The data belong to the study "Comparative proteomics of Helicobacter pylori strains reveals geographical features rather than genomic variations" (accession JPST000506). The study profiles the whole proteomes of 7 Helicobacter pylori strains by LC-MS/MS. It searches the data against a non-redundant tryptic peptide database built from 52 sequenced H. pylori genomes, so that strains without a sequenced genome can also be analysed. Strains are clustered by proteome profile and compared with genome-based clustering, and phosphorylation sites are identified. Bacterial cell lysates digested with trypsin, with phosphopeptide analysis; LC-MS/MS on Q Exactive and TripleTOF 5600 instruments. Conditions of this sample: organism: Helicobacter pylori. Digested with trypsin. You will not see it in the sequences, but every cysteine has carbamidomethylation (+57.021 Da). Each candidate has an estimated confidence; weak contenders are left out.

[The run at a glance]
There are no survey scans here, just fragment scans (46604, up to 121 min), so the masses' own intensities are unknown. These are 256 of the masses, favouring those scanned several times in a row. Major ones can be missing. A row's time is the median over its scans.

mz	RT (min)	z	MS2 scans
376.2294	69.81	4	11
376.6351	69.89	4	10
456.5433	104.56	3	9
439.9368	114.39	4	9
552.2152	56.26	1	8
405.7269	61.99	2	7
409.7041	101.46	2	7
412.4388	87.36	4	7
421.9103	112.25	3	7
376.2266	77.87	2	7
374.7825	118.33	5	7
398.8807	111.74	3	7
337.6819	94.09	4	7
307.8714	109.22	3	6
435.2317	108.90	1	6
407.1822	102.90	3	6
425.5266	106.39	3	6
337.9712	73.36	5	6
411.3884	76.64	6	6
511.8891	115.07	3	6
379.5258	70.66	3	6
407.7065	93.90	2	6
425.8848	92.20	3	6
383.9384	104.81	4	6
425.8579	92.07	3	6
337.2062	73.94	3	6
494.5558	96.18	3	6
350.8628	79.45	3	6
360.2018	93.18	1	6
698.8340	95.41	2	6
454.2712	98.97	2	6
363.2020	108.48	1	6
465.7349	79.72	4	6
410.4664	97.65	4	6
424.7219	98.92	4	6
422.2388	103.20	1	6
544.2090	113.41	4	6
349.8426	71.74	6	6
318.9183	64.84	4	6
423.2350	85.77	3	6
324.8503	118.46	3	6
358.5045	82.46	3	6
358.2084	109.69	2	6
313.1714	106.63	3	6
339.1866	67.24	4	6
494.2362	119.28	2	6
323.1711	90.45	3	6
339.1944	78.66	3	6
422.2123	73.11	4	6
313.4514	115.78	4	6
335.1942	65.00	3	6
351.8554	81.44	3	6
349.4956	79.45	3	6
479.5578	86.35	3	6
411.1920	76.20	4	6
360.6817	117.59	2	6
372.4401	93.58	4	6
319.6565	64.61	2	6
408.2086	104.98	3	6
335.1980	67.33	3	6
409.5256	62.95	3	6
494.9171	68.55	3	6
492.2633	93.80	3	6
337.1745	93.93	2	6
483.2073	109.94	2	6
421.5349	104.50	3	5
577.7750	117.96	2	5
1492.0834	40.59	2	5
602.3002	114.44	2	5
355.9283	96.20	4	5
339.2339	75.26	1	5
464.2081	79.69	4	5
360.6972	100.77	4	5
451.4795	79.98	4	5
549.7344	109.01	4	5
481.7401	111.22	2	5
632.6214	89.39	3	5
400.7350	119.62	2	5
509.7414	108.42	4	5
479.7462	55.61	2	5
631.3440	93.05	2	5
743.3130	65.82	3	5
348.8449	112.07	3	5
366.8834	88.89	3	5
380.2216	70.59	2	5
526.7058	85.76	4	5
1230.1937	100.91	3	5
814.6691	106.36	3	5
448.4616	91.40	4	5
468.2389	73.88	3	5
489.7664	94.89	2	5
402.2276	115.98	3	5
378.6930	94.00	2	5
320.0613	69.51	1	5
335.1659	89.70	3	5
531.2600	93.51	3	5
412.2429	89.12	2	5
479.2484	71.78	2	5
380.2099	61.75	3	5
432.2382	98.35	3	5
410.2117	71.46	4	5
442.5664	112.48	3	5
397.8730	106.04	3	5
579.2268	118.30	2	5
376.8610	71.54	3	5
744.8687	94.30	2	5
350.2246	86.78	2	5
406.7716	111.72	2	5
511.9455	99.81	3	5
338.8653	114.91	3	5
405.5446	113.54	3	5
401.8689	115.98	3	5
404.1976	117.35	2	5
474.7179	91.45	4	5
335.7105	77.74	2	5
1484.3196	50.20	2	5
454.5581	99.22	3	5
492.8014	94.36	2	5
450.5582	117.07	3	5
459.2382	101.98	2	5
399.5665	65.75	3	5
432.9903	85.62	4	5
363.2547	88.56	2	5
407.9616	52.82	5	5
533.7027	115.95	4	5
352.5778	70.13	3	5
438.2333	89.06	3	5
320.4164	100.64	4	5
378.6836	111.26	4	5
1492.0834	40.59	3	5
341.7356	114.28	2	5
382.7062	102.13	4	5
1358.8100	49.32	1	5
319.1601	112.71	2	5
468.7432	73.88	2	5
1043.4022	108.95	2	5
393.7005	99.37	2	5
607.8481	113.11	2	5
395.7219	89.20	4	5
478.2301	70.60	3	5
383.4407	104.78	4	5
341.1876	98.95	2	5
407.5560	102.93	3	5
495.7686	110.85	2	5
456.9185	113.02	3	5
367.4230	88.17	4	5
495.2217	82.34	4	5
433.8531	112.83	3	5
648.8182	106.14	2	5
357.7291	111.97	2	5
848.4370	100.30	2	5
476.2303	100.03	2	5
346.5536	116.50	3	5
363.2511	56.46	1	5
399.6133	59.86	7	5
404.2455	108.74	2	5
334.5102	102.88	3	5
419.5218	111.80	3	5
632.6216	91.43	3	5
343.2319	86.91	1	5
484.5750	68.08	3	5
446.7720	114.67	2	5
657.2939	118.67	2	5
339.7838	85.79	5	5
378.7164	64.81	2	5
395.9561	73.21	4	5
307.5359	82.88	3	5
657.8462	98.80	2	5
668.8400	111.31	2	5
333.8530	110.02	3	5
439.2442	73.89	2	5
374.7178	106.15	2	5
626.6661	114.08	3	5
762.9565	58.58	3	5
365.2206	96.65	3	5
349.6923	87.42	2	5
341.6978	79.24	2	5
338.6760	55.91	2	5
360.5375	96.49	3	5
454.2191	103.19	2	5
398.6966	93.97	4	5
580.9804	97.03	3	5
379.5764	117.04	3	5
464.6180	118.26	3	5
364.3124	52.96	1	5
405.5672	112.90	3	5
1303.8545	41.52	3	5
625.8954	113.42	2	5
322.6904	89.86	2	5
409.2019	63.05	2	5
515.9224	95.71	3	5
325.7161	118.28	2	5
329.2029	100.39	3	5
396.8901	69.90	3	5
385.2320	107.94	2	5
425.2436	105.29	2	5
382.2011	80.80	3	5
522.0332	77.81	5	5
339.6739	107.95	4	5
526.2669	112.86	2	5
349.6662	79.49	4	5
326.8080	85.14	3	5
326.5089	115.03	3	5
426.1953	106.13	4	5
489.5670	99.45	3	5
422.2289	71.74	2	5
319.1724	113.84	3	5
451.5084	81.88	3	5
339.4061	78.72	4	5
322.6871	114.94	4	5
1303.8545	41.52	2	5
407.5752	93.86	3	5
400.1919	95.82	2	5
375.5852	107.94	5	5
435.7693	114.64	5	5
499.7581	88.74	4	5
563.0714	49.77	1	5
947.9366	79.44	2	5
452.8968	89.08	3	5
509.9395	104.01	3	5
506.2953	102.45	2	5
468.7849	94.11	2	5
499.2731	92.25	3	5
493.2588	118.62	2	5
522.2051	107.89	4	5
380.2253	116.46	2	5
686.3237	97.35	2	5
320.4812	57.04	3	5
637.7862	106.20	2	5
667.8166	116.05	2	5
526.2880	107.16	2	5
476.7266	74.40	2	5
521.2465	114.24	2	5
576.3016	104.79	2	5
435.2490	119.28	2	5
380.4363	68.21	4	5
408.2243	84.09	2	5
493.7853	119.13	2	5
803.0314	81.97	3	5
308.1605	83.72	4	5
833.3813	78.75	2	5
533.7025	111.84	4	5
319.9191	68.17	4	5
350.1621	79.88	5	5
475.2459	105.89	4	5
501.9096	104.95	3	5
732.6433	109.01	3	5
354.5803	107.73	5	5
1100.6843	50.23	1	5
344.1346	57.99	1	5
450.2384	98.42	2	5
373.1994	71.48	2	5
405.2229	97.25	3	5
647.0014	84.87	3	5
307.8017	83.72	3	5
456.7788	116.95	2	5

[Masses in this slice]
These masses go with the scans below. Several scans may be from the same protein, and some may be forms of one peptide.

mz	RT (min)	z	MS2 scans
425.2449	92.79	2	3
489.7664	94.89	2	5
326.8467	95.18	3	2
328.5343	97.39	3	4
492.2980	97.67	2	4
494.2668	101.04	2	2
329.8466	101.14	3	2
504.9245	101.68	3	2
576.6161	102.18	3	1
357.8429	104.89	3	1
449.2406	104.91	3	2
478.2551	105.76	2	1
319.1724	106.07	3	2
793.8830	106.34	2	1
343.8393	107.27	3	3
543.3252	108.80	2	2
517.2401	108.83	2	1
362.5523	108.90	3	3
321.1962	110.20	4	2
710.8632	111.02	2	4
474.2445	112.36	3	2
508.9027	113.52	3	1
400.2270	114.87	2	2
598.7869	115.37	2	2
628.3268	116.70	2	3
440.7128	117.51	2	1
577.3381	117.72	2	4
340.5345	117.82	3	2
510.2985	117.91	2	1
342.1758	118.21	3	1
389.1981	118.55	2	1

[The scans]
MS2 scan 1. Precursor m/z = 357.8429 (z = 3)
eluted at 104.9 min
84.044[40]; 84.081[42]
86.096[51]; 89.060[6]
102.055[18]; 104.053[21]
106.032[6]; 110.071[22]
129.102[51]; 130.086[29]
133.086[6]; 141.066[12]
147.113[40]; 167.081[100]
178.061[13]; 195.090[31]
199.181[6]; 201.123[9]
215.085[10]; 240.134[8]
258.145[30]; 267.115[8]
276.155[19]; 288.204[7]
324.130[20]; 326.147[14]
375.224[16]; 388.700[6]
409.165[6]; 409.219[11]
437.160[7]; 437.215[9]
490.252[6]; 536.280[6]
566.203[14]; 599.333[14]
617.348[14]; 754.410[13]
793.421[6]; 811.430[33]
Likeliest peptide: EMGHEIVEK [confident]
From: Glutamyl-tRNA(Gln) amidotransferase subunit A (gatA, P56114)
Fragment ions: 147.113 y_1; 276.155 y_2; 375.224 y_3; 617.348 y_5; 754.410 y_6; 811.430 y_7; 129.102 y_1-H2O; 130.086 y_1-NH3; 258.145 y_2-H2O; 599.333 y_5-H2O; 793.421 y_7-H2O; 437.160 b_4-H2O; 566.203 b_5-H2O; 102.055 a_1; 195.090 internal GH; 324.130 internal GHE; 437.215 internal GHEI; 84.044 E-H2O immonium; 84.081 K-NH3 immonium; 86.096 L/I immonium; 104.053 M immonium; 110.071 H immonium

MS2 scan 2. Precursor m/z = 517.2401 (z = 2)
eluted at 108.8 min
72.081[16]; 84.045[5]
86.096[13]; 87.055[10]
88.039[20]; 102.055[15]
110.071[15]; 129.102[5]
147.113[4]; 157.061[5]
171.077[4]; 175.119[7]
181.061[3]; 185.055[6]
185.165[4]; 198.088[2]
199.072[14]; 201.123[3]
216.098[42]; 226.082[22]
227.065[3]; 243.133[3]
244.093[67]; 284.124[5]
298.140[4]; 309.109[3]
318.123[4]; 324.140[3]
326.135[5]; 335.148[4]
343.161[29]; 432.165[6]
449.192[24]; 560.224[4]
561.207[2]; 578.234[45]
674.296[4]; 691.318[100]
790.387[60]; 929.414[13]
Likeliest peptide: NEVLENCR [confident]
From: Aliphatic amidase (amiE, O25067)
Fragment ions: 175.119 y_1; 335.148 y_2; 449.192 y_3; 578.234 y_4; 691.318 y_5; 790.387 y_6; 244.093 b_2; 343.161 b_3; 318.123 y_2-NH3; 432.165 y_3-NH3; 560.224 y_4-H2O; 561.207 y_4-NH3; 674.296 y_5-NH3; 226.082 b_2-H2O; 227.065 b_2-NH3; 326.135 b_3-NH3; 87.055 a_1; 216.098 a_2; 243.133 internal LE; 72.081 V immonium; 84.045 E-H2O immonium; 86.096 L/I immonium; 102.055 E immonium

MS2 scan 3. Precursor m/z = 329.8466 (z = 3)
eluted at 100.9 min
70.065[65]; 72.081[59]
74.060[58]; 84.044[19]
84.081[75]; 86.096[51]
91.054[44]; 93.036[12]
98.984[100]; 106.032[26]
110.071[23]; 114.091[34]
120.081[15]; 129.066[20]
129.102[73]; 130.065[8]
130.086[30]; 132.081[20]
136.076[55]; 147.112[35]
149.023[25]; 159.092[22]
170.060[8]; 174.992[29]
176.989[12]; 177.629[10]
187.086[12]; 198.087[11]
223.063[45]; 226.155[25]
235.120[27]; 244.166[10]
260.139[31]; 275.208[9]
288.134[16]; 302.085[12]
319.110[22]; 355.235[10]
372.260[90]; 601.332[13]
Likeliest peptide: TWVNDPKK [confident]
From: Aliphatic amidase (amiE, O25067)
Fragment ions: 147.112 y_1; 74.060 y_1++; 275.208 y_2; 372.260 y_3; 601.332 y_5; 288.134 b_2; 129.102 y_1-H2O; 130.086 y_1-NH3; 355.235 y_3-NH3; 260.139 a_2; 70.065 P immonium; 72.081 V immonium; 84.081 K-NH3 immonium; 159.092 W immonium

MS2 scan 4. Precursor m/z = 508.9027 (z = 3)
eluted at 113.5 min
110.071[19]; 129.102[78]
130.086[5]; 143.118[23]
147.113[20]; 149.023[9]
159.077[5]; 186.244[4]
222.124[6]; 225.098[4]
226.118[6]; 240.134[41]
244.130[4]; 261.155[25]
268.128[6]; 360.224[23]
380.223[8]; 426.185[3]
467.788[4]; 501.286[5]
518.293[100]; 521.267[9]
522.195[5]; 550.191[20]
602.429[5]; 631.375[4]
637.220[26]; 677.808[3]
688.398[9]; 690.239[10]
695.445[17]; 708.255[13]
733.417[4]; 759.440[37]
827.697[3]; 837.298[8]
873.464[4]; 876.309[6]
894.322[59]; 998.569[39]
Likeliest peptide: N(-17.03)GEEHSAEGLGTVNK [likely]
From: a variant or close relative of Hemolysin (F7218_05725, A0A1Q2RUL0), if the peptide is right
Fragment ions: 147.113 y_1; 261.155 y_2; 360.224 y_3; 518.293 y_5; 631.375 y_6; 688.398 y_7; 550.191 b_5; 637.220 b_6; 708.255 b_7; 837.298 b_8; 894.322 b_9; 129.102 y_1-H2O; 130.086 y_1-NH3; 244.130 y_2-NH3; 876.309 b_9-H2O; 522.195 a_5; 159.077 internal SA; 225.098 internal HS; 110.071 H immonium

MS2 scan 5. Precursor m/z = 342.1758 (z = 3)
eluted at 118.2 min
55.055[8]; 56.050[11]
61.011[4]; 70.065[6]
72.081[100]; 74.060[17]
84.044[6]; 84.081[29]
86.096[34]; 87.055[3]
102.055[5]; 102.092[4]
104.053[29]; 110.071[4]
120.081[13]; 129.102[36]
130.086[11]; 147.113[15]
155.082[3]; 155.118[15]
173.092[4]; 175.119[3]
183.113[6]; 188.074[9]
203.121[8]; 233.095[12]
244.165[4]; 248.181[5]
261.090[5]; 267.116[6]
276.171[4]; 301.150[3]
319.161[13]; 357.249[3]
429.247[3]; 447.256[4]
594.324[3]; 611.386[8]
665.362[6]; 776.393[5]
Likeliest peptide: VMEAFKGDK [confident]
From: Uncharacterized protein (EGV97_04790, A0A1V3AXA3)
Fragment ions: 147.113 y_1; 74.060 y_1++; 319.161 y_3; 447.256 y_4; 594.324 y_5; 665.362 y_6; 129.102 y_1-H2O; 130.086 y_1-NH3; 301.150 y_3-H2O; 429.247 y_4-H2O; 776.393 y_7-H2O; 203.121 a_2; 233.095 internal ME-CO; 261.090 internal ME; 276.171 internal FK; 72.081 V immonium; 84.044 E-H2O immonium; 84.081 K-NH3 immonium; 102.055 E immonium; 104.053 M immonium; 120.081 F immonium

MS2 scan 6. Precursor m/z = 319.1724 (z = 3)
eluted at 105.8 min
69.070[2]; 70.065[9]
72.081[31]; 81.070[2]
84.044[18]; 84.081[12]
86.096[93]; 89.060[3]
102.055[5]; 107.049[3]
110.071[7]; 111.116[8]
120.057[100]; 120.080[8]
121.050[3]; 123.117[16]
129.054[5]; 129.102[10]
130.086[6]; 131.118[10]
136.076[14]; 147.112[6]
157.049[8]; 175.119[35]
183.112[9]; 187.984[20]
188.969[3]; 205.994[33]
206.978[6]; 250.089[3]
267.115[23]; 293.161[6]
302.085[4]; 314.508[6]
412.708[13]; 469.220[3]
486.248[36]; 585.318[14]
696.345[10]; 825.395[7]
Likeliest peptide: QLEVMAHK [probable]
From: a variant or close relative of Ribosomal RNA small subunit methyltransferase E (F7218_06850, A0A7K1P1K3)
Fragment ions: 147.112 y_1; 486.248 y_4; 585.318 y_5; 293.161 y_5++; 129.102 y_1-H2O; 130.086 y_1-NH3; 469.220 y_4-NH3; 696.345 y_6-H2O; 72.081 V immonium; 84.044 E-H2O immonium; 84.081 K-NH3 immonium; 86.096 L/I immonium; 102.055 E immonium; 110.071 H immonium

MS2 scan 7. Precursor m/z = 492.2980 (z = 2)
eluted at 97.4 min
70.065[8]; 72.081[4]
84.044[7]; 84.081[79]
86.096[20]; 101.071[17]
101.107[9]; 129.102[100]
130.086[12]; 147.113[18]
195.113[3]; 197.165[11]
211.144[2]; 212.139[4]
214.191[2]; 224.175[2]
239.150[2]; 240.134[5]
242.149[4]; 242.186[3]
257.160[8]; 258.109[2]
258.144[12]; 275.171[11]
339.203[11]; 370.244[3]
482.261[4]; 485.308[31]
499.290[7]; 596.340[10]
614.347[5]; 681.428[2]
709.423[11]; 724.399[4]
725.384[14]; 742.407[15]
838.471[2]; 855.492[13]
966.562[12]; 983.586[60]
Likeliest peptide: KIQEPLQK [confident]
From: Chemotaxis protein (HG562_00790, A0AAE7PHN8)
Fragment ions: 147.113 y_1; 275.171 y_2; 485.308 y_4; 614.347 y_5; 742.407 y_6; 855.492 y_7; 242.186 b_2; 370.244 b_3; 499.290 b_4; 596.340 b_5; 709.423 b_6; 129.102 y_1-H2O; 130.086 y_1-NH3; 257.160 y_2-H2O; 258.144 y_2-NH3; 724.399 y_6-H2O; 725.384 y_6-NH3; 838.471 y_7-NH3; 224.175 b_2-H2O; 482.261 b_4-NH3; 101.107 a_1; 214.191 a_2; 681.428 a_6; 983.586 parent; 339.203 internal PLQ; 70.065 P immonium; 84.044 E-H2O immonium; 84.081 K-NH3 immonium; 86.096 L/I immonium; 101.071 Q immonium

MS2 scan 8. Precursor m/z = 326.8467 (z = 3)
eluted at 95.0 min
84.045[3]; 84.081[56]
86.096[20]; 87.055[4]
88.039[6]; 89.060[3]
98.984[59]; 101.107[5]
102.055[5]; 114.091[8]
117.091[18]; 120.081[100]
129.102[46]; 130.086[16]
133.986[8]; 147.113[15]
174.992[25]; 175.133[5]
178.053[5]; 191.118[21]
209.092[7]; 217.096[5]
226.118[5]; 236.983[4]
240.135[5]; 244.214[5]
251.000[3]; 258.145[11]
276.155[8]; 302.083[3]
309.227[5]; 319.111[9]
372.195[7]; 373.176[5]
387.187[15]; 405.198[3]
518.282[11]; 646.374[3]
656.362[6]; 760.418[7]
Likeliest peptide: AFNKIEEK [confident]
From: Small ribosomal subunit protein uS7 (rpsG, P66609)
Fragment ions: 147.113 y_1; 276.155 y_2; 405.198 y_3; 518.282 y_4; 646.374 y_5; 760.418 y_6; 129.102 y_1-H2O; 130.086 y_1-NH3; 258.145 y_2-H2O; 387.187 y_3-H2O; 191.118 a_2; 84.045 E-H2O immonium; 84.081 K-NH3 immonium; 86.096 L/I immonium; 87.055 N immonium; 101.107 K immonium; 102.055 E immonium; 120.081 F immonium

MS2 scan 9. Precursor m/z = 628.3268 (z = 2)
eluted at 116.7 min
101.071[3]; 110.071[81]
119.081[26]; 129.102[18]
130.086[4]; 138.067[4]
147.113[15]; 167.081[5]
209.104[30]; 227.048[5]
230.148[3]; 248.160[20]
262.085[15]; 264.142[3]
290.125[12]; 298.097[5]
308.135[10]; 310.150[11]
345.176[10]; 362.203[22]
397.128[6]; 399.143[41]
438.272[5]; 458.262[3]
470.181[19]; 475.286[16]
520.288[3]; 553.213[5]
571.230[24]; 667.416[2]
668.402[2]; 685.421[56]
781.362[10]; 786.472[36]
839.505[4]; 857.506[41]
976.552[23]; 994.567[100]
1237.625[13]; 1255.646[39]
Likeliest peptide: TCHATPLLNTK [confident]
From: a variant or close relative of Succinyl-diaminopimelate desuccinylase (dapE, A0AAE7PE17)
Fragment ions: 147.113 y_1; 248.160 y_2; 362.203 y_3; 475.286 y_4; 685.421 y_6; 786.472 y_7; 857.506 y_8; 994.567 y_9; 262.085 b_2; 399.143 b_3; 470.181 b_4; 571.230 b_5; 781.362 b_7; 129.102 y_1-H2O; 130.086 y_1-NH3; 230.148 y_2-H2O; 345.176 y_3-NH3; 458.262 y_4-NH3; 667.416 y_6-H2O; 668.402 y_6-NH3; 839.505 y_8-H2O; 976.552 y_9-H2O; 553.213 b_5-H2O; 1255.646 parent; 209.104 internal HA; 298.097 internal CH; 310.150 internal HAT; 438.272 internal PLLN; 110.071 H immonium

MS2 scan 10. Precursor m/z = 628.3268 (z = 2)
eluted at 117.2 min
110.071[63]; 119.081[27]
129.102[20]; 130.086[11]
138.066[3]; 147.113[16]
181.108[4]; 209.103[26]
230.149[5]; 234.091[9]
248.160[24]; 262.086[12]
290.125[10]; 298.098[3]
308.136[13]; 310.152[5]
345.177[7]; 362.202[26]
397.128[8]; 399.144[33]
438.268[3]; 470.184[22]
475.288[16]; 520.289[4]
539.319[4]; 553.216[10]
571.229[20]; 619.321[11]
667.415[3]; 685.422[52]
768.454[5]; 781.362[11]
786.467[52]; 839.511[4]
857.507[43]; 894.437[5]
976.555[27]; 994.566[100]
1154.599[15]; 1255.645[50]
The same precursor as scan 9. Recurring here: that scan's y_1, y_2, y_3, y_4, y_6, y_7, y_8 and y_9.
Likeliest peptide: TCHATPLLNTK [confident]
From: a variant or close relative of Succinyl-diaminopimelate desuccinylase (dapE, A0AAE7PE17)
Fragment ions: 147.113 y_1; 248.160 y_2; 362.202 y_3; 475.288 y_4; 685.422 y_6; 786.467 y_7; 857.507 y_8; 994.566 y_9; 1154.599 y_10; 262.086 b_2; 399.144 b_3; 470.184 b_4; 571.229 b_5; 781.362 b_7; 894.437 b_8; 129.102 y_1-H2O; 130.086 y_1-NH3; 230.149 y_2-H2O; 345.177 y_3-NH3; 667.415 y_6-H2O; 768.454 y_7-H2O; 976.555 y_9-H2O; 553.216 b_5-H2O; 234.091 a_2; 619.321 parent-H2O++; 1255.645 parent; 181.108 internal HA-CO; 209.103 internal HA; 298.098 internal CH; 310.152 internal HAT; 438.268 internal PLLN; 539.319 internal PLLNT; 110.071 H immonium

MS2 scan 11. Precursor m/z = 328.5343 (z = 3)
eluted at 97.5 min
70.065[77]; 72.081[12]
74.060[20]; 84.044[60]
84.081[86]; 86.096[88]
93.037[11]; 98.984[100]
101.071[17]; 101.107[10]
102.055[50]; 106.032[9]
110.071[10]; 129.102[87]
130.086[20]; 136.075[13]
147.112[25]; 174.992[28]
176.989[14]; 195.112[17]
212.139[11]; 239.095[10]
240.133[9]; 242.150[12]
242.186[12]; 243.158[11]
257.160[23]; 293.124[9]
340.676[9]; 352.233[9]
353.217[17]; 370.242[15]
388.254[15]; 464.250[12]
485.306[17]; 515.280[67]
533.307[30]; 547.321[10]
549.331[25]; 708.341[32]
Same neutral mass as scan 7, in a different charge state and at about the same time. Recurring here: that scan's b_2, b_3, y_1 and y_4.
Likeliest peptide: KIQEPLQK [confident]
From: Chemotaxis protein (HG562_00790, A0AAE7PHN8)
Fragment ions: 147.112 y_1; 74.060 y_1++; 388.254 y_3; 485.306 y_4; 243.158 y_4++; 242.186 b_2; 370.242 b_3; 129.102 y_1-H2O; 130.086 y_1-NH3; 257.160 y_2-H2O; 352.233 b_3-H2O; 353.217 b_3-NH3; 101.107 a_1; 70.065 P immonium; 84.044 E-H2O immonium; 84.081 K-NH3 immonium; 86.096 L/I immonium; 101.071 Q immonium; 102.055 E immonium

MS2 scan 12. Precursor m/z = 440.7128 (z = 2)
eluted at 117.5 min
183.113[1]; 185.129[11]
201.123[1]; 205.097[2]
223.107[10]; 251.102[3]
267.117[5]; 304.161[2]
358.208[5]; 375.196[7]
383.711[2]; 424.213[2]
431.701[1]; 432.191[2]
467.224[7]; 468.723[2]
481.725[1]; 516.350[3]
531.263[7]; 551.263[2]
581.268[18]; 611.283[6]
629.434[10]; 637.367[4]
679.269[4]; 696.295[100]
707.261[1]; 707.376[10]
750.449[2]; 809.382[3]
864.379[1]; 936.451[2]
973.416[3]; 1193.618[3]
Likeliest peptide: ALDNYER [confident]
From: Putative beta-lactamase HcpE (hcpE, O25021)
Fragment ions: 304.161 y_2; 467.224 y_3; 581.268 y_4; 696.295 y_5; 809.382 y_6; 185.129 b_2; 679.269 y_5-NH3; 431.701 parent-H2O++

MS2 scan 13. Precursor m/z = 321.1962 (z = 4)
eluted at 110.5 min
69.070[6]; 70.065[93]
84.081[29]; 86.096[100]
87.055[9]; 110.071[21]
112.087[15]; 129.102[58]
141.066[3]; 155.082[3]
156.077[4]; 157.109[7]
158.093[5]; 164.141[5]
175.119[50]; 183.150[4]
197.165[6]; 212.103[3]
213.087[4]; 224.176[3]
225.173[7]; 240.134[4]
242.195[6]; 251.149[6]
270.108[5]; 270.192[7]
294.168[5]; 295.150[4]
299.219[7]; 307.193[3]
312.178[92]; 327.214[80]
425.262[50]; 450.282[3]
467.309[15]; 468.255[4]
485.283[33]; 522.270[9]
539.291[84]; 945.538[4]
Likeliest peptide: KLINAEKPNVR [probable]
From: ATP-dependent zinc metalloprotease FtsH (ftsH, P71408)
Fragment ions: 175.119 y_1; 485.283 y_4; 307.193 y_5++; 157.109 y_1-H2O; 158.093 y_1-NH3; 468.255 y_4-NH3; 224.176 b_2-H2O; 70.065 P immonium; 84.081 K-NH3 immonium; 86.096 L/I immonium; 87.055 N immonium; 112.087 R-NH3 immonium

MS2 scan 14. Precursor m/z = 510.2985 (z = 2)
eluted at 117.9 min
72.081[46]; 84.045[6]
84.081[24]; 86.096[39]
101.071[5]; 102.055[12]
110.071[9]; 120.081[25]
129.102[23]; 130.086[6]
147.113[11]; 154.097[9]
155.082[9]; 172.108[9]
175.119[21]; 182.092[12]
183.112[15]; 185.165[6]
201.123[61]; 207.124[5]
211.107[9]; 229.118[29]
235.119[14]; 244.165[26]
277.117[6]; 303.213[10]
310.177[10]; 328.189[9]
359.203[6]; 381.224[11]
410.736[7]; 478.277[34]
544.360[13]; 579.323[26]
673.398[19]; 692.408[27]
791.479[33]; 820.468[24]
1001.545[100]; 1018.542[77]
Likeliest peptide: EVVLTPHPK [confident]
From: NAD(P)H-hydrate epimerase (nnrE, A0A7K1NZ85)
Fragment ions: 147.113 y_1; 244.165 y_2; 381.224 y_3; 478.277 y_4; 579.323 y_5; 692.408 y_6; 791.479 y_7; 229.118 b_2; 328.189 b_3; 129.102 y_1-H2O; 130.086 y_1-NH3; 211.107 b_2-H2O; 310.177 b_3-H2O; 102.055 a_1; 201.123 a_2; 207.124 internal PH-CO; 235.119 internal PH; 72.081 V immonium; 84.045 E-H2O immonium; 84.081 K-NH3 immonium; 86.096 L/I immonium; 110.071 H immonium

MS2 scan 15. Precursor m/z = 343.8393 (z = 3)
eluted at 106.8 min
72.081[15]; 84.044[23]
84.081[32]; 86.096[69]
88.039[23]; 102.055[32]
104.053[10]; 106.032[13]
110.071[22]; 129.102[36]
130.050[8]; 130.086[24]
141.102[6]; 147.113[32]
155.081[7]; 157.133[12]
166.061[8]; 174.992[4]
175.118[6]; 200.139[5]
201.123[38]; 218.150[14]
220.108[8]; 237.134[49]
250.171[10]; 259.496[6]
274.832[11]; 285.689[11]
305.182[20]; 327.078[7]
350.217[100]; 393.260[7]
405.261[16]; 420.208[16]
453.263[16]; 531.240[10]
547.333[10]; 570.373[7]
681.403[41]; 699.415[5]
Likeliest peptide: VHLMEDSAK [confident]
From: Hemolysin (F7218_05725, A0A1Q2RUL0)
Fragment ions: 147.113 y_1; 218.150 y_2; 305.182 y_3; 420.208 y_4; 237.134 b_2; 350.217 b_3; 129.102 y_1-H2O; 130.086 y_1-NH3; 200.139 y_2-H2O; 201.123 y_2-NH3; 531.240 y_5-H2O; 72.081 V immonium; 84.044 E-H2O immonium; 84.081 K-NH3 immonium; 86.096 L/I immonium; 88.039 D immonium; 102.055 E immonium; 104.053 M immonium; 110.071 H immonium

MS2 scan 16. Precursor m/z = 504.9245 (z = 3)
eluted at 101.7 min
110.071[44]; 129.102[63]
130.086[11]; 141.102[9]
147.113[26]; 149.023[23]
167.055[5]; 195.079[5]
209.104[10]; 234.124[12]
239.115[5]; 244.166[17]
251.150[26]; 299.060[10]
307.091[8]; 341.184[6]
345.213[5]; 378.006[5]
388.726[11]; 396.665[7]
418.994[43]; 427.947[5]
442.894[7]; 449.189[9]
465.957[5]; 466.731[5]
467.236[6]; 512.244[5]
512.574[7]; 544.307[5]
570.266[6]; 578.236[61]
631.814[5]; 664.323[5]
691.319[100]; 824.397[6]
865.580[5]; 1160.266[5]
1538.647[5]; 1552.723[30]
Against scan 2, this peptide measures about 479.29 Da heavier. Recurring here: that scan's y_3, y_4 and y_5.
Likeliest peptide: LHTKNEVLENCR [probable]
From: Aliphatic amidase (amiE, O25067)
Fragment ions: 449.189 y_3; 578.236 y_4; 691.319 y_5; 631.814 y_10++; 251.150 b_2; 110.071 H immonium

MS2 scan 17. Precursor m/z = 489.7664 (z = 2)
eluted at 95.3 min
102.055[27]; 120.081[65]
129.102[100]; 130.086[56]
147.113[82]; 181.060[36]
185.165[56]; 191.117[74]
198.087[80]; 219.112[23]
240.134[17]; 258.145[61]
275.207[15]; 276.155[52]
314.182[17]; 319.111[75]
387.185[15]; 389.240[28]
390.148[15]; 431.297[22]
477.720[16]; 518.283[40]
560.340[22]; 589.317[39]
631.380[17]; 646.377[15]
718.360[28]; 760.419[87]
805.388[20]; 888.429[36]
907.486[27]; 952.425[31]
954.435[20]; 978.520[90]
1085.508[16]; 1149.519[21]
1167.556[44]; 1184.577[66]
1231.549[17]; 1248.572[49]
The same neutral mass as scan 8, at another charge and at about the same time. The peaks in common include that scan's y_1, y_2, y_4, y_5 and y_6.
Likeliest peptide: AFNKIEEK [confident]
From: Small ribosomal subunit protein uS7 (rpsG, P66609)
Fragment ions: 147.113 y_1; 276.155 y_2; 518.283 y_4; 646.377 y_5; 760.419 y_6; 907.486 y_7; 219.112 b_2; 129.102 y_1-H2O; 130.086 y_1-NH3; 258.145 y_2-H2O; 387.185 y_3-H2O; 191.117 a_2; 978.520 parent; 102.055 E immonium; 120.081 F immonium

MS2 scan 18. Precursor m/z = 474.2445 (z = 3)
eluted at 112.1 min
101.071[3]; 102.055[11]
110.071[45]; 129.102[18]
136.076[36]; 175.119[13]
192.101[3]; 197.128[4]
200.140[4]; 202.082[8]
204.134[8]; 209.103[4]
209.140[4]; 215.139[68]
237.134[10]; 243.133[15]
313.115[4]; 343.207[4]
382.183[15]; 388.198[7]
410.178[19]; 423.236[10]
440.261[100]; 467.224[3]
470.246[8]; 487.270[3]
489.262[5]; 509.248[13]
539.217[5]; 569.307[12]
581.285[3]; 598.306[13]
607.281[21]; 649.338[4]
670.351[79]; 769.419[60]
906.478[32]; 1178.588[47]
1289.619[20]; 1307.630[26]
Likeliest peptide: LESNAHVTEPPAR [confident]
From: DNA topoisomerase 1 (topA, Q9ZMV7)
Fragment ions: 175.119 y_1; 343.207 y_3; 440.261 y_4; 569.307 y_5; 670.351 y_6; 769.419 y_7; 906.478 y_8; 489.262 y_9++; 1178.588 y_11; 1307.630 y_12; 243.133 b_2; 423.236 y_4-NH3; 581.285 y_11-NH3++; 1289.619 y_12-H2O; 215.139 a_2; 202.082 internal SN; 209.103 internal AH; 209.140 internal HV-CO; 237.134 internal HV; 410.178 internal SNAH; 467.224 internal HVTE; 102.055 E immonium; 110.071 H immonium

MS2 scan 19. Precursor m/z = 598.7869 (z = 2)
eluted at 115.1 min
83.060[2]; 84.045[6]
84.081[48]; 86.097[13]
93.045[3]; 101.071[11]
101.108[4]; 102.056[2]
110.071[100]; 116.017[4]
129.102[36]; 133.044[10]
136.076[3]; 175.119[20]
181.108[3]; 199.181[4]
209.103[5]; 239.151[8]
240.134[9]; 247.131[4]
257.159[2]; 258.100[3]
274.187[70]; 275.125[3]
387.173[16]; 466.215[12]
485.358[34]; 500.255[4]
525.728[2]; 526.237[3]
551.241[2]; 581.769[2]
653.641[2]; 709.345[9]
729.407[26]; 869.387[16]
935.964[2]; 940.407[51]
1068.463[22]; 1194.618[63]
Likeliest peptide: KQACGGCFIR [confident]
From: C4-type zinc ribbon domain-containing protein (CV728_02485, A0A518YEG3)
Fragment ions: 175.119 y_1; 709.345 y_6; 869.387 y_7; 940.407 y_8; 1068.463 y_9; 257.159 b_2; 239.151 b_2-H2O; 240.134 b_2-NH3; 101.108 a_1; 84.045 Q-NH3 immonium; 84.081 K-NH3 immonium; 86.097 L/I immonium; 101.071 Q immonium; 133.044 C(cam) immonium

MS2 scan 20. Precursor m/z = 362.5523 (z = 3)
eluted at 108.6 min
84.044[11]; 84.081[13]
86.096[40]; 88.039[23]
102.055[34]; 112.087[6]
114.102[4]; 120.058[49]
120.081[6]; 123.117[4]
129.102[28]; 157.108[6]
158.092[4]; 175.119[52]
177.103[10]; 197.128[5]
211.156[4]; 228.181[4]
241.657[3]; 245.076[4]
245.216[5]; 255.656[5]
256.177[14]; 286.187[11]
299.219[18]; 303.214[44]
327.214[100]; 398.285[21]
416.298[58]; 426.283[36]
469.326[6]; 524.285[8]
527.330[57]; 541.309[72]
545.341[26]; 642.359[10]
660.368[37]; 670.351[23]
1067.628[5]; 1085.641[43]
Likeliest peptide: RVAVDELKR [confident]
From: CopG family transcriptional regulator (EC547_02820, A0AB37V0A3)
Fragment ions: 175.119 y_1; 303.214 y_2; 416.298 y_3; 545.341 y_4; 660.368 y_5; 256.177 b_2; 327.214 b_3; 426.283 b_4; 541.309 b_5; 670.351 b_6; 157.108 y_1-H2O; 158.092 y_1-NH3; 286.187 y_2-NH3; 398.285 y_3-H2O; 527.330 y_4-H2O; 642.359 y_5-H2O; 120.081 b_2-NH3++; 524.285 b_5-NH3; 228.181 a_2; 299.219 a_3; 1085.641 parent; 245.076 internal DE; 84.044 E-H2O immonium; 84.081 K-NH3 immonium; 86.096 L/I immonium; 88.039 D immonium; 102.055 E immonium; 112.087 R-NH3 immonium

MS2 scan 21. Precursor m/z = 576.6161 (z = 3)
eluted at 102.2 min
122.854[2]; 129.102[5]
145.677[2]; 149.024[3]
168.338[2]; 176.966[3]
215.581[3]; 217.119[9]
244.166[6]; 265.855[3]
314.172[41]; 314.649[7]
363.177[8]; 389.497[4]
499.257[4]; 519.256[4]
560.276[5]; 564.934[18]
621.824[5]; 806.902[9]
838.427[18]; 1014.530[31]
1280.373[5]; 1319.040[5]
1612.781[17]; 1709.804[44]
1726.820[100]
Likeliest peptide: NGPTDIDRRPSNCPK selected as M+1 [probable]
From: TonB-dependent receptor (BIZ48_06480, A0A1Q9JC68)
Fragment ions: 244.166 y_2; 1014.530 y_8; 621.824 y_10++; 1612.781 y_14; 806.902 y_14++; 129.102 y_1-H2O; 499.257 y_8-NH3++

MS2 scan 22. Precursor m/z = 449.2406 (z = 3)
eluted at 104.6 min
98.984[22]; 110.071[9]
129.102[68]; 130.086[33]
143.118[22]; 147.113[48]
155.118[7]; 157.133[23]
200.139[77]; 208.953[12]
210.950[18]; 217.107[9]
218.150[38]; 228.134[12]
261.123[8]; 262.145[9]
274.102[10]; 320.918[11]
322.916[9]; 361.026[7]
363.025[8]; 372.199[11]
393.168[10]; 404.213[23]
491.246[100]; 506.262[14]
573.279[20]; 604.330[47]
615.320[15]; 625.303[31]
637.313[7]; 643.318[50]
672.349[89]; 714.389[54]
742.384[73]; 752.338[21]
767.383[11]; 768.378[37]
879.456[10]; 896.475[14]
Likeliest peptide: TNRPSSVISGEAK [confident]
From: Acetyl-coenzyme A carboxylase carboxyl transferase subunit beta (accD, A0AAE7TRG7)
Fragment ions: 147.113 y_1; 218.150 y_2; 404.213 y_4; 491.246 y_5; 604.330 y_6; 372.199 b_3; 643.318 b_6; 742.384 b_7; 129.102 y_1-H2O; 130.086 y_1-NH3; 200.139 y_2-H2O; 625.303 b_6-H2O; 615.320 a_6; 714.389 a_7; 274.102 internal SGE

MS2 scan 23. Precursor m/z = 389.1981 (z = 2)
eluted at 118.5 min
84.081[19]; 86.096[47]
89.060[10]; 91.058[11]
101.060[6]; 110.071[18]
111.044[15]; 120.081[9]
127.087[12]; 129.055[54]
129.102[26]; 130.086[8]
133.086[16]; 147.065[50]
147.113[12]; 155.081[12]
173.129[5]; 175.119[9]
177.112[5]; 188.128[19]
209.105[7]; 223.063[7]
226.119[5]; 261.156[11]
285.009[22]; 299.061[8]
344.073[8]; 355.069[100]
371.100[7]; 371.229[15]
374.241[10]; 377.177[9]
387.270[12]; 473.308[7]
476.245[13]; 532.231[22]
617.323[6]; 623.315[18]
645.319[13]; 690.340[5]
Likeliest peptide: GPFVSDR [probable]
From: Endolytic peptidoglycan transglycosylase RlpA (rlpA, O26091)
Fragment ions: 175.119 y_1; 377.177 y_3; 476.245 y_4; 623.315 y_5; 155.081 b_2; 127.087 a_2; 120.081 F immonium

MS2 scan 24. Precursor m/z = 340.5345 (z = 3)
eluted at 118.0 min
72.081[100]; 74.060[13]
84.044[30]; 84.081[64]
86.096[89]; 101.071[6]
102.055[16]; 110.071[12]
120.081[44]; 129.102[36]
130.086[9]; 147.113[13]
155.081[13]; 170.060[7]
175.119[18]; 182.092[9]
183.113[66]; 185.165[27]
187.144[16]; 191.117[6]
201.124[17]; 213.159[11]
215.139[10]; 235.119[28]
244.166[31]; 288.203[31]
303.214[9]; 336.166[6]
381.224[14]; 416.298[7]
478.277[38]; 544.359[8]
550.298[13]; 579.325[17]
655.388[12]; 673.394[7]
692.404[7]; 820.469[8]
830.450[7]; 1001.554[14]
The same neutral mass as scan 14, at another charge and at about the same time. Shared peaks include scan 14's y_1, y_2, y_3, y_4, y_5 and y_6.
Likeliest peptide: EVVLTPHPK [confident]
From: NAD(P)H-hydrate epimerase (nnrE, A0A7K1NZ85)
Fragment ions: 147.113 y_1; 74.060 y_1++; 244.166 y_2; 381.224 y_3; 191.117 y_3++; 478.277 y_4; 579.325 y_5; 692.404 y_6; 129.102 y_1-H2O; 130.086 y_1-NH3; 102.055 a_1; 201.124 a_2; 185.165 internal VL-CO; 187.144 internal LT-CO; 213.159 internal VL; 215.139 internal LT; 235.119 internal PH; 336.166 internal TPH; 72.081 V immonium; 84.044 E-H2O immonium; 84.081 K-NH3 immonium; 86.096 L/I immonium; 110.071 H immonium

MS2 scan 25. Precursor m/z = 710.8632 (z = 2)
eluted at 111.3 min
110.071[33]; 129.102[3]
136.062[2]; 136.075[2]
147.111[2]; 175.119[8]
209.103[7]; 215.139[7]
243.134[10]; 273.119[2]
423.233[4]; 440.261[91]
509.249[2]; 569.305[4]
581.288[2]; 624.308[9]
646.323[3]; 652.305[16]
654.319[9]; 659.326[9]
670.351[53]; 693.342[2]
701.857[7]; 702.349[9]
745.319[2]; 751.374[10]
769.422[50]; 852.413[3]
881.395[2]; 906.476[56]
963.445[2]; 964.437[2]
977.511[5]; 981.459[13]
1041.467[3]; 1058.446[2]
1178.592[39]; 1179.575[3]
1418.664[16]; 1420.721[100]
Same neutral mass as scan 18, at another charge. Shared peaks include that scan's b_2, y_1, y_4, y_5, y_6, y_7, y_8 and y_11.
Likeliest peptide: LESNAHVTEPPAR [confident]
From: DNA topoisomerase 1 (topA, Q9ZMV7)
Fragment ions: 175.119 y_1; 440.261 y_4; 569.305 y_5; 670.351 y_6; 769.422 y_7; 906.476 y_8; 977.511 y_9; 1178.592 y_11; 654.319 y_12++; 243.134 b_2; 652.305 b_6; 751.374 b_7; 852.413 b_8; 981.459 b_9; 423.233 y_4-NH3; 581.288 y_11-NH3++; 963.445 b_9-H2O; 964.437 b_9-NH3; 215.139 a_2; 624.308 a_6; 701.857 parent-H2O++; 702.349 parent-NH3++; 1420.721 parent; 209.103 internal AH; 273.119 internal SNA; 110.071 H immonium

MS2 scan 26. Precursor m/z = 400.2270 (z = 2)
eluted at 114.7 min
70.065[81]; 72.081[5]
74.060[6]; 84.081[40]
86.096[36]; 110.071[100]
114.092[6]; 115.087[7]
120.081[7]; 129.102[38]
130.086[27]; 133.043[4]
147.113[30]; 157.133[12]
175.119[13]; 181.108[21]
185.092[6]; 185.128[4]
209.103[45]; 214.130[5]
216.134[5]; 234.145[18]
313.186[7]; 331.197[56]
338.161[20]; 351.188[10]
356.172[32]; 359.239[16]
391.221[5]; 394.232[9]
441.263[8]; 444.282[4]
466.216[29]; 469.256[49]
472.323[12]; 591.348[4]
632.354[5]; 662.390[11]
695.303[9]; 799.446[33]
Likeliest peptide: HAFLPSK [confident]
From: S-adenosylmethionine:tRNA ribosyltransferase-isomerase (queA, A0AAE7PIL4)
Fragment ions: 147.113 y_1; 234.145 y_2; 331.197 y_3; 444.282 y_4; 591.348 y_5; 662.390 y_6; 209.103 b_2; 356.172 b_3; 469.256 b_4; 129.102 y_1-H2O; 130.086 y_1-NH3; 216.134 y_2-H2O; 313.186 y_3-H2O; 214.130 y_4-NH3++; 338.161 b_3-H2O; 181.108 a_2; 441.263 a_4; 391.221 parent-H2O++; 799.446 parent; 185.092 internal PS; 70.065 P immonium; 84.081 K-NH3 immonium; 86.096 L/I immonium; 110.071 H immonium; 120.081 F immonium
Likely co-fragmented peptide: GRHDPCIAIR, 3+, precursor 398.88. Ions: 175.119 y_1; 351.188 b_3; 359.239 y_3; 466.216 b_4; 472.323 y_4; 632.354 y_5

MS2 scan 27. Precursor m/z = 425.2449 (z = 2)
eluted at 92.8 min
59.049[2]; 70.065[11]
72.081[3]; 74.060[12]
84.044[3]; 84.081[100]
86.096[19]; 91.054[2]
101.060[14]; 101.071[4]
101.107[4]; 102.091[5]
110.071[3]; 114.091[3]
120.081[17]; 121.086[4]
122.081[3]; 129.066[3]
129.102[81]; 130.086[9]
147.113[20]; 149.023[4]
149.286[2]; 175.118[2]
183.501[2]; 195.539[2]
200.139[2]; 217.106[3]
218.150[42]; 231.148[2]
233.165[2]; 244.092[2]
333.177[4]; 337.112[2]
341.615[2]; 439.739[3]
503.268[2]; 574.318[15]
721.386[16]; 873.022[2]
Likeliest peptide: KFLQDAK [confident]
From: Phosphopentomutase (deoB, A0ABD6QYG0)
Fragment ions: 147.113 y_1; 218.150 y_2; 333.177 y_3; 574.318 y_5; 721.386 y_6; 129.102 y_1-H2O; 130.086 y_1-NH3; 200.139 y_2-H2O; 101.107 a_1; 84.044 Q-NH3 immonium; 84.081 K-NH3 immonium; 86.096 L/I immonium; 101.071 Q immonium; 120.081 F immonium; 121.086 F immonium M+1

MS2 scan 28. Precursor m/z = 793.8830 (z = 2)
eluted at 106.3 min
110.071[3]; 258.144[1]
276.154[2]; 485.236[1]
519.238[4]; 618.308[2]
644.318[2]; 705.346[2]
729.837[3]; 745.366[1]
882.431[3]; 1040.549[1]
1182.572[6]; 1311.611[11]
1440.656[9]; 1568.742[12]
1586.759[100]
Likeliest peptide: MRNELTHSVNEEK [confident]
From: Flagellar assembly protein FliH (BB432_02340, A0AAX0RJB1)
Fragment ions: 276.154 y_2; 519.238 y_4; 618.308 y_5; 705.346 y_6; 644.318 b_5; 745.366 b_6; 882.431 b_7; 485.236 b_8++; 1182.572 b_10; 1311.611 b_11; 1440.656 b_12; 258.144 y_2-H2O; 1586.759 parent; 110.071 H immonium

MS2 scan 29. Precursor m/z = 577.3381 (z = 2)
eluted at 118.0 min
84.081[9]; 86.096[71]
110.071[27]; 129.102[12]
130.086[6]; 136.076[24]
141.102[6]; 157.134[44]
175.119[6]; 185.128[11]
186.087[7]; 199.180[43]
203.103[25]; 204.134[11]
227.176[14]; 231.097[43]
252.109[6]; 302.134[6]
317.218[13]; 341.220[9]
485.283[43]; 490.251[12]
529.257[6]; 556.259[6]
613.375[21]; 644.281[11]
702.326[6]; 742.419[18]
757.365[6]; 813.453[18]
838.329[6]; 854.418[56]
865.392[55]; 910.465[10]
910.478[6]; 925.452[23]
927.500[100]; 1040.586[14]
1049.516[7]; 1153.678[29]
Likeliest peptide: LINAEKPNVR [confident]
From: ATP-dependent zinc metalloprotease FtsH (ftsH, P71408)
Fragment ions: 175.119 y_1; 485.283 y_4; 613.375 y_5; 742.419 y_6; 813.453 y_7; 927.500 y_8; 1040.586 y_9; 227.176 b_2; 341.220 b_3; 910.478 y_8-NH3; 199.180 a_2; 186.087 internal NA; 84.081 K-NH3 immonium; 86.096 L/I immonium

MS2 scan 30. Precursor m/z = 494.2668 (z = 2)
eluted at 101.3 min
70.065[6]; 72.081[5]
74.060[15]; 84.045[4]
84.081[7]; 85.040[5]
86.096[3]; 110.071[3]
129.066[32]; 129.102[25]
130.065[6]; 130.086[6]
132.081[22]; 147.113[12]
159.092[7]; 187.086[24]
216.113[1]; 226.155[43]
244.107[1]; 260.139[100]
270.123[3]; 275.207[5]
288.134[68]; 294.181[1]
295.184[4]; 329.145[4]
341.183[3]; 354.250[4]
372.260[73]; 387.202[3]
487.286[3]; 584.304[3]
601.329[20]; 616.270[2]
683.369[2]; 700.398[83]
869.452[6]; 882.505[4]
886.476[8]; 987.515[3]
Same neutral mass as scan 3, in a different charge state and at about the same time. Recurring here: scan 3's b_2, y_1, y_2, y_3 and y_5.
Likeliest peptide: TWVNDPKK [confident]
From: Aliphatic amidase (amiE, O25067)
Fragment ions: 147.113 y_1; 275.207 y_2; 372.260 y_3; 487.286 y_4; 601.329 y_5; 700.398 y_6; 886.476 y_7; 288.134 b_2; 387.202 b_3; 616.270 b_5; 129.102 y_1-H2O; 130.086 y_1-NH3; 354.250 y_3-H2O; 584.304 y_5-NH3; 683.369 y_6-NH3; 869.452 y_7-NH3; 270.123 b_2-H2O; 74.060 a_1; 260.139 a_2; 226.155 internal PK; 329.145 internal VND; 341.183 internal DPK; 70.065 P immonium; 72.081 V immonium; 84.081 K-NH3 immonium; 159.092 W immonium

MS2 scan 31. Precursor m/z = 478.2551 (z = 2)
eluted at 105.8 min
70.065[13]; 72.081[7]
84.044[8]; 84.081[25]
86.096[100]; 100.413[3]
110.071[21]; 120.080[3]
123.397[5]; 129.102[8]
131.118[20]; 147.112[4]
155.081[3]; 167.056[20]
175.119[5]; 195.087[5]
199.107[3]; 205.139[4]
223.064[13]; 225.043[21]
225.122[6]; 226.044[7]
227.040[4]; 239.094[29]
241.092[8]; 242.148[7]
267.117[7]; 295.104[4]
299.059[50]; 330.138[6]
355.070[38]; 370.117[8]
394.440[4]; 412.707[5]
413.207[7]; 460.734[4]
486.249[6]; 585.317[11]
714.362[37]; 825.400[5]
Same neutral mass as scan 6, in a different charge state and at about the same time. Recurring here: scan 6's y_1, y_4 and y_5.
Likeliest peptide: QLEVMAHK [probable]
From: a variant or close relative of Ribosomal RNA small subunit methyltransferase E (F7218_06850, A0A7K1P1K3)
Fragment ions: 147.112 y_1; 486.249 y_4; 585.317 y_5; 714.362 y_6; 242.148 b_2; 129.102 y_1-H2O; 225.122 b_2-NH3; 72.081 V immonium; 84.044 E-H2O immonium; 84.081 K-NH3 immonium; 86.096 L/I immonium; 110.071 H immonium

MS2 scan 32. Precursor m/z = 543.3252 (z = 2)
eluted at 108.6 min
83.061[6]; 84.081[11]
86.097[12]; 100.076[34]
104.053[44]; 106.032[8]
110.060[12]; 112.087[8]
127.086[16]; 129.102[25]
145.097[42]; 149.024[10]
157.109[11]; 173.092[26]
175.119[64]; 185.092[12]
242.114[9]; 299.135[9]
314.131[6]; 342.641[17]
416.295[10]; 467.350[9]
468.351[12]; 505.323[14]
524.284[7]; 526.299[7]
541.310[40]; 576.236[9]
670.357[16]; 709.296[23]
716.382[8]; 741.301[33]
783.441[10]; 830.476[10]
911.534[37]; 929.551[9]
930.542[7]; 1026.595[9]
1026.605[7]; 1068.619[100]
The same neutral mass as scan 20, at another charge and at about the same time. Recurring here: that scan's b_5, b_6, y_1 and y_3.
Likeliest peptide: RVAVDELKR [confident]
From: CopG family transcriptional regulator (EC547_02820, A0AB37V0A3)
Fragment ions: 175.119 y_1; 416.295 y_3; 830.476 y_7; 929.551 y_8; 541.310 b_5; 670.357 b_6; 783.441 b_7; 911.534 b_8; 157.109 y_1-H2O; 524.284 b_5-NH3; 84.081 K-NH3 immonium; 86.097 L/I immonium; 112.087 R-NH3 immonium

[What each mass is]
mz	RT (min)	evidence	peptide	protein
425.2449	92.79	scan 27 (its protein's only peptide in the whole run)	KFLQDAK	deoB (rests on one peptide)
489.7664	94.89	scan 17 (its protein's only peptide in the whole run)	AFNKIEEK	rpsG (rests on one peptide)
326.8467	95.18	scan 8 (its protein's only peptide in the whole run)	AFNKIEEK	rpsG (rests on one peptide)
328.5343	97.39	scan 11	KIQEPLQK	Chemotaxis protein (A0AAE7PHN8)
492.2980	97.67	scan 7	KIQEPLQK	Chemotaxis protein (A0AAE7PHN8)
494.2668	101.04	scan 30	TWVNDPKK	amiE
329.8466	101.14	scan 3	TWVNDPKK	amiE
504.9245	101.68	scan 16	LHTKNEVLENCR	amiE
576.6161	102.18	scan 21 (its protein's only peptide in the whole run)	NGPTDIDRRPSNCPK selected as M+1	TonB-dependent receptor (A0A1Q9JC68) (rests on one peptide)
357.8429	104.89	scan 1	EMGHEIVEK	gatA
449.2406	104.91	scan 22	TNRPSSVISGEAK	accD
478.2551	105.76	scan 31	QLEVMAHK	a variant or close relative of Ribosomal RNA small subunit methyltransferase E (A0A7K1P1K3)
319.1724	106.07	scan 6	QLEVMAHK	a variant or close relative of Ribosomal RNA small subunit methyltransferase E (A0A7K1P1K3)
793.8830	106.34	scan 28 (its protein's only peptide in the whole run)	MRNELTHSVNEEK	Flagellar assembly protein FliH (A0AAX0RJB1) (rests on one peptide)
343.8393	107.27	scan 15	VHLMEDSAK	Hemolysin (A0A1Q2RUL0)
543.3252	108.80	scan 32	RVAVDELKR	CopG family transcriptional regulator (A0AB37V0A3)
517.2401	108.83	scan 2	NEVLENCR	amiE
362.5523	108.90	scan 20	RVAVDELKR	CopG family transcriptional regulator (A0AB37V0A3)
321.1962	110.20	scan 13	KLINAEKPNVR	ftsH
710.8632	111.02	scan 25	LESNAHVTEPPAR	topA
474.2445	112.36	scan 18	LESNAHVTEPPAR	topA
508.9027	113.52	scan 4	N(-17.03)GEEHSAEGLGTVNK (uncertain)	a variant or close relative of Hemolysin (A0A1Q2RUL0), if the peptide is right
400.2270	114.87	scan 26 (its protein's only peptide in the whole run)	HAFLPSK	queA (rests on one peptide)
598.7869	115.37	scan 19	KQACGGCFIR	C4-type zinc ribbon domain-containing protein (A0A518YEG3)
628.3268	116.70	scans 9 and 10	TCHATPLLNTK	a variant or close relative of dapE
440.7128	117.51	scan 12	ALDNYER	hcpE
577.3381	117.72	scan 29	LINAEKPNVR	ftsH
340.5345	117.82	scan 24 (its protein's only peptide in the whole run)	EVVLTPHPK	nnrE (rests on one peptide)
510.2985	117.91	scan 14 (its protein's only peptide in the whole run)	EVVLTPHPK	nnrE (rests on one peptide)
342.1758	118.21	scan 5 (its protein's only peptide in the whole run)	VMEAFKGDK	Uncharacterized protein (A0A1V3AXA3) (rests on one peptide)
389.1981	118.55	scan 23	GPFVSDR	rlpA

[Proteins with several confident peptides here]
- Scans 2, 3, 16 and 30: 3 peptides of Aliphatic amidase (amiE, O25067). These scans cover residues 25-36 and 306-313 of its 339 residues.
- Scans 13 and 29: 2 peptides of ATP-dependent zinc metalloprotease FtsH (ftsH, P71408). These scans cover residues 158-168 of its 632 residues.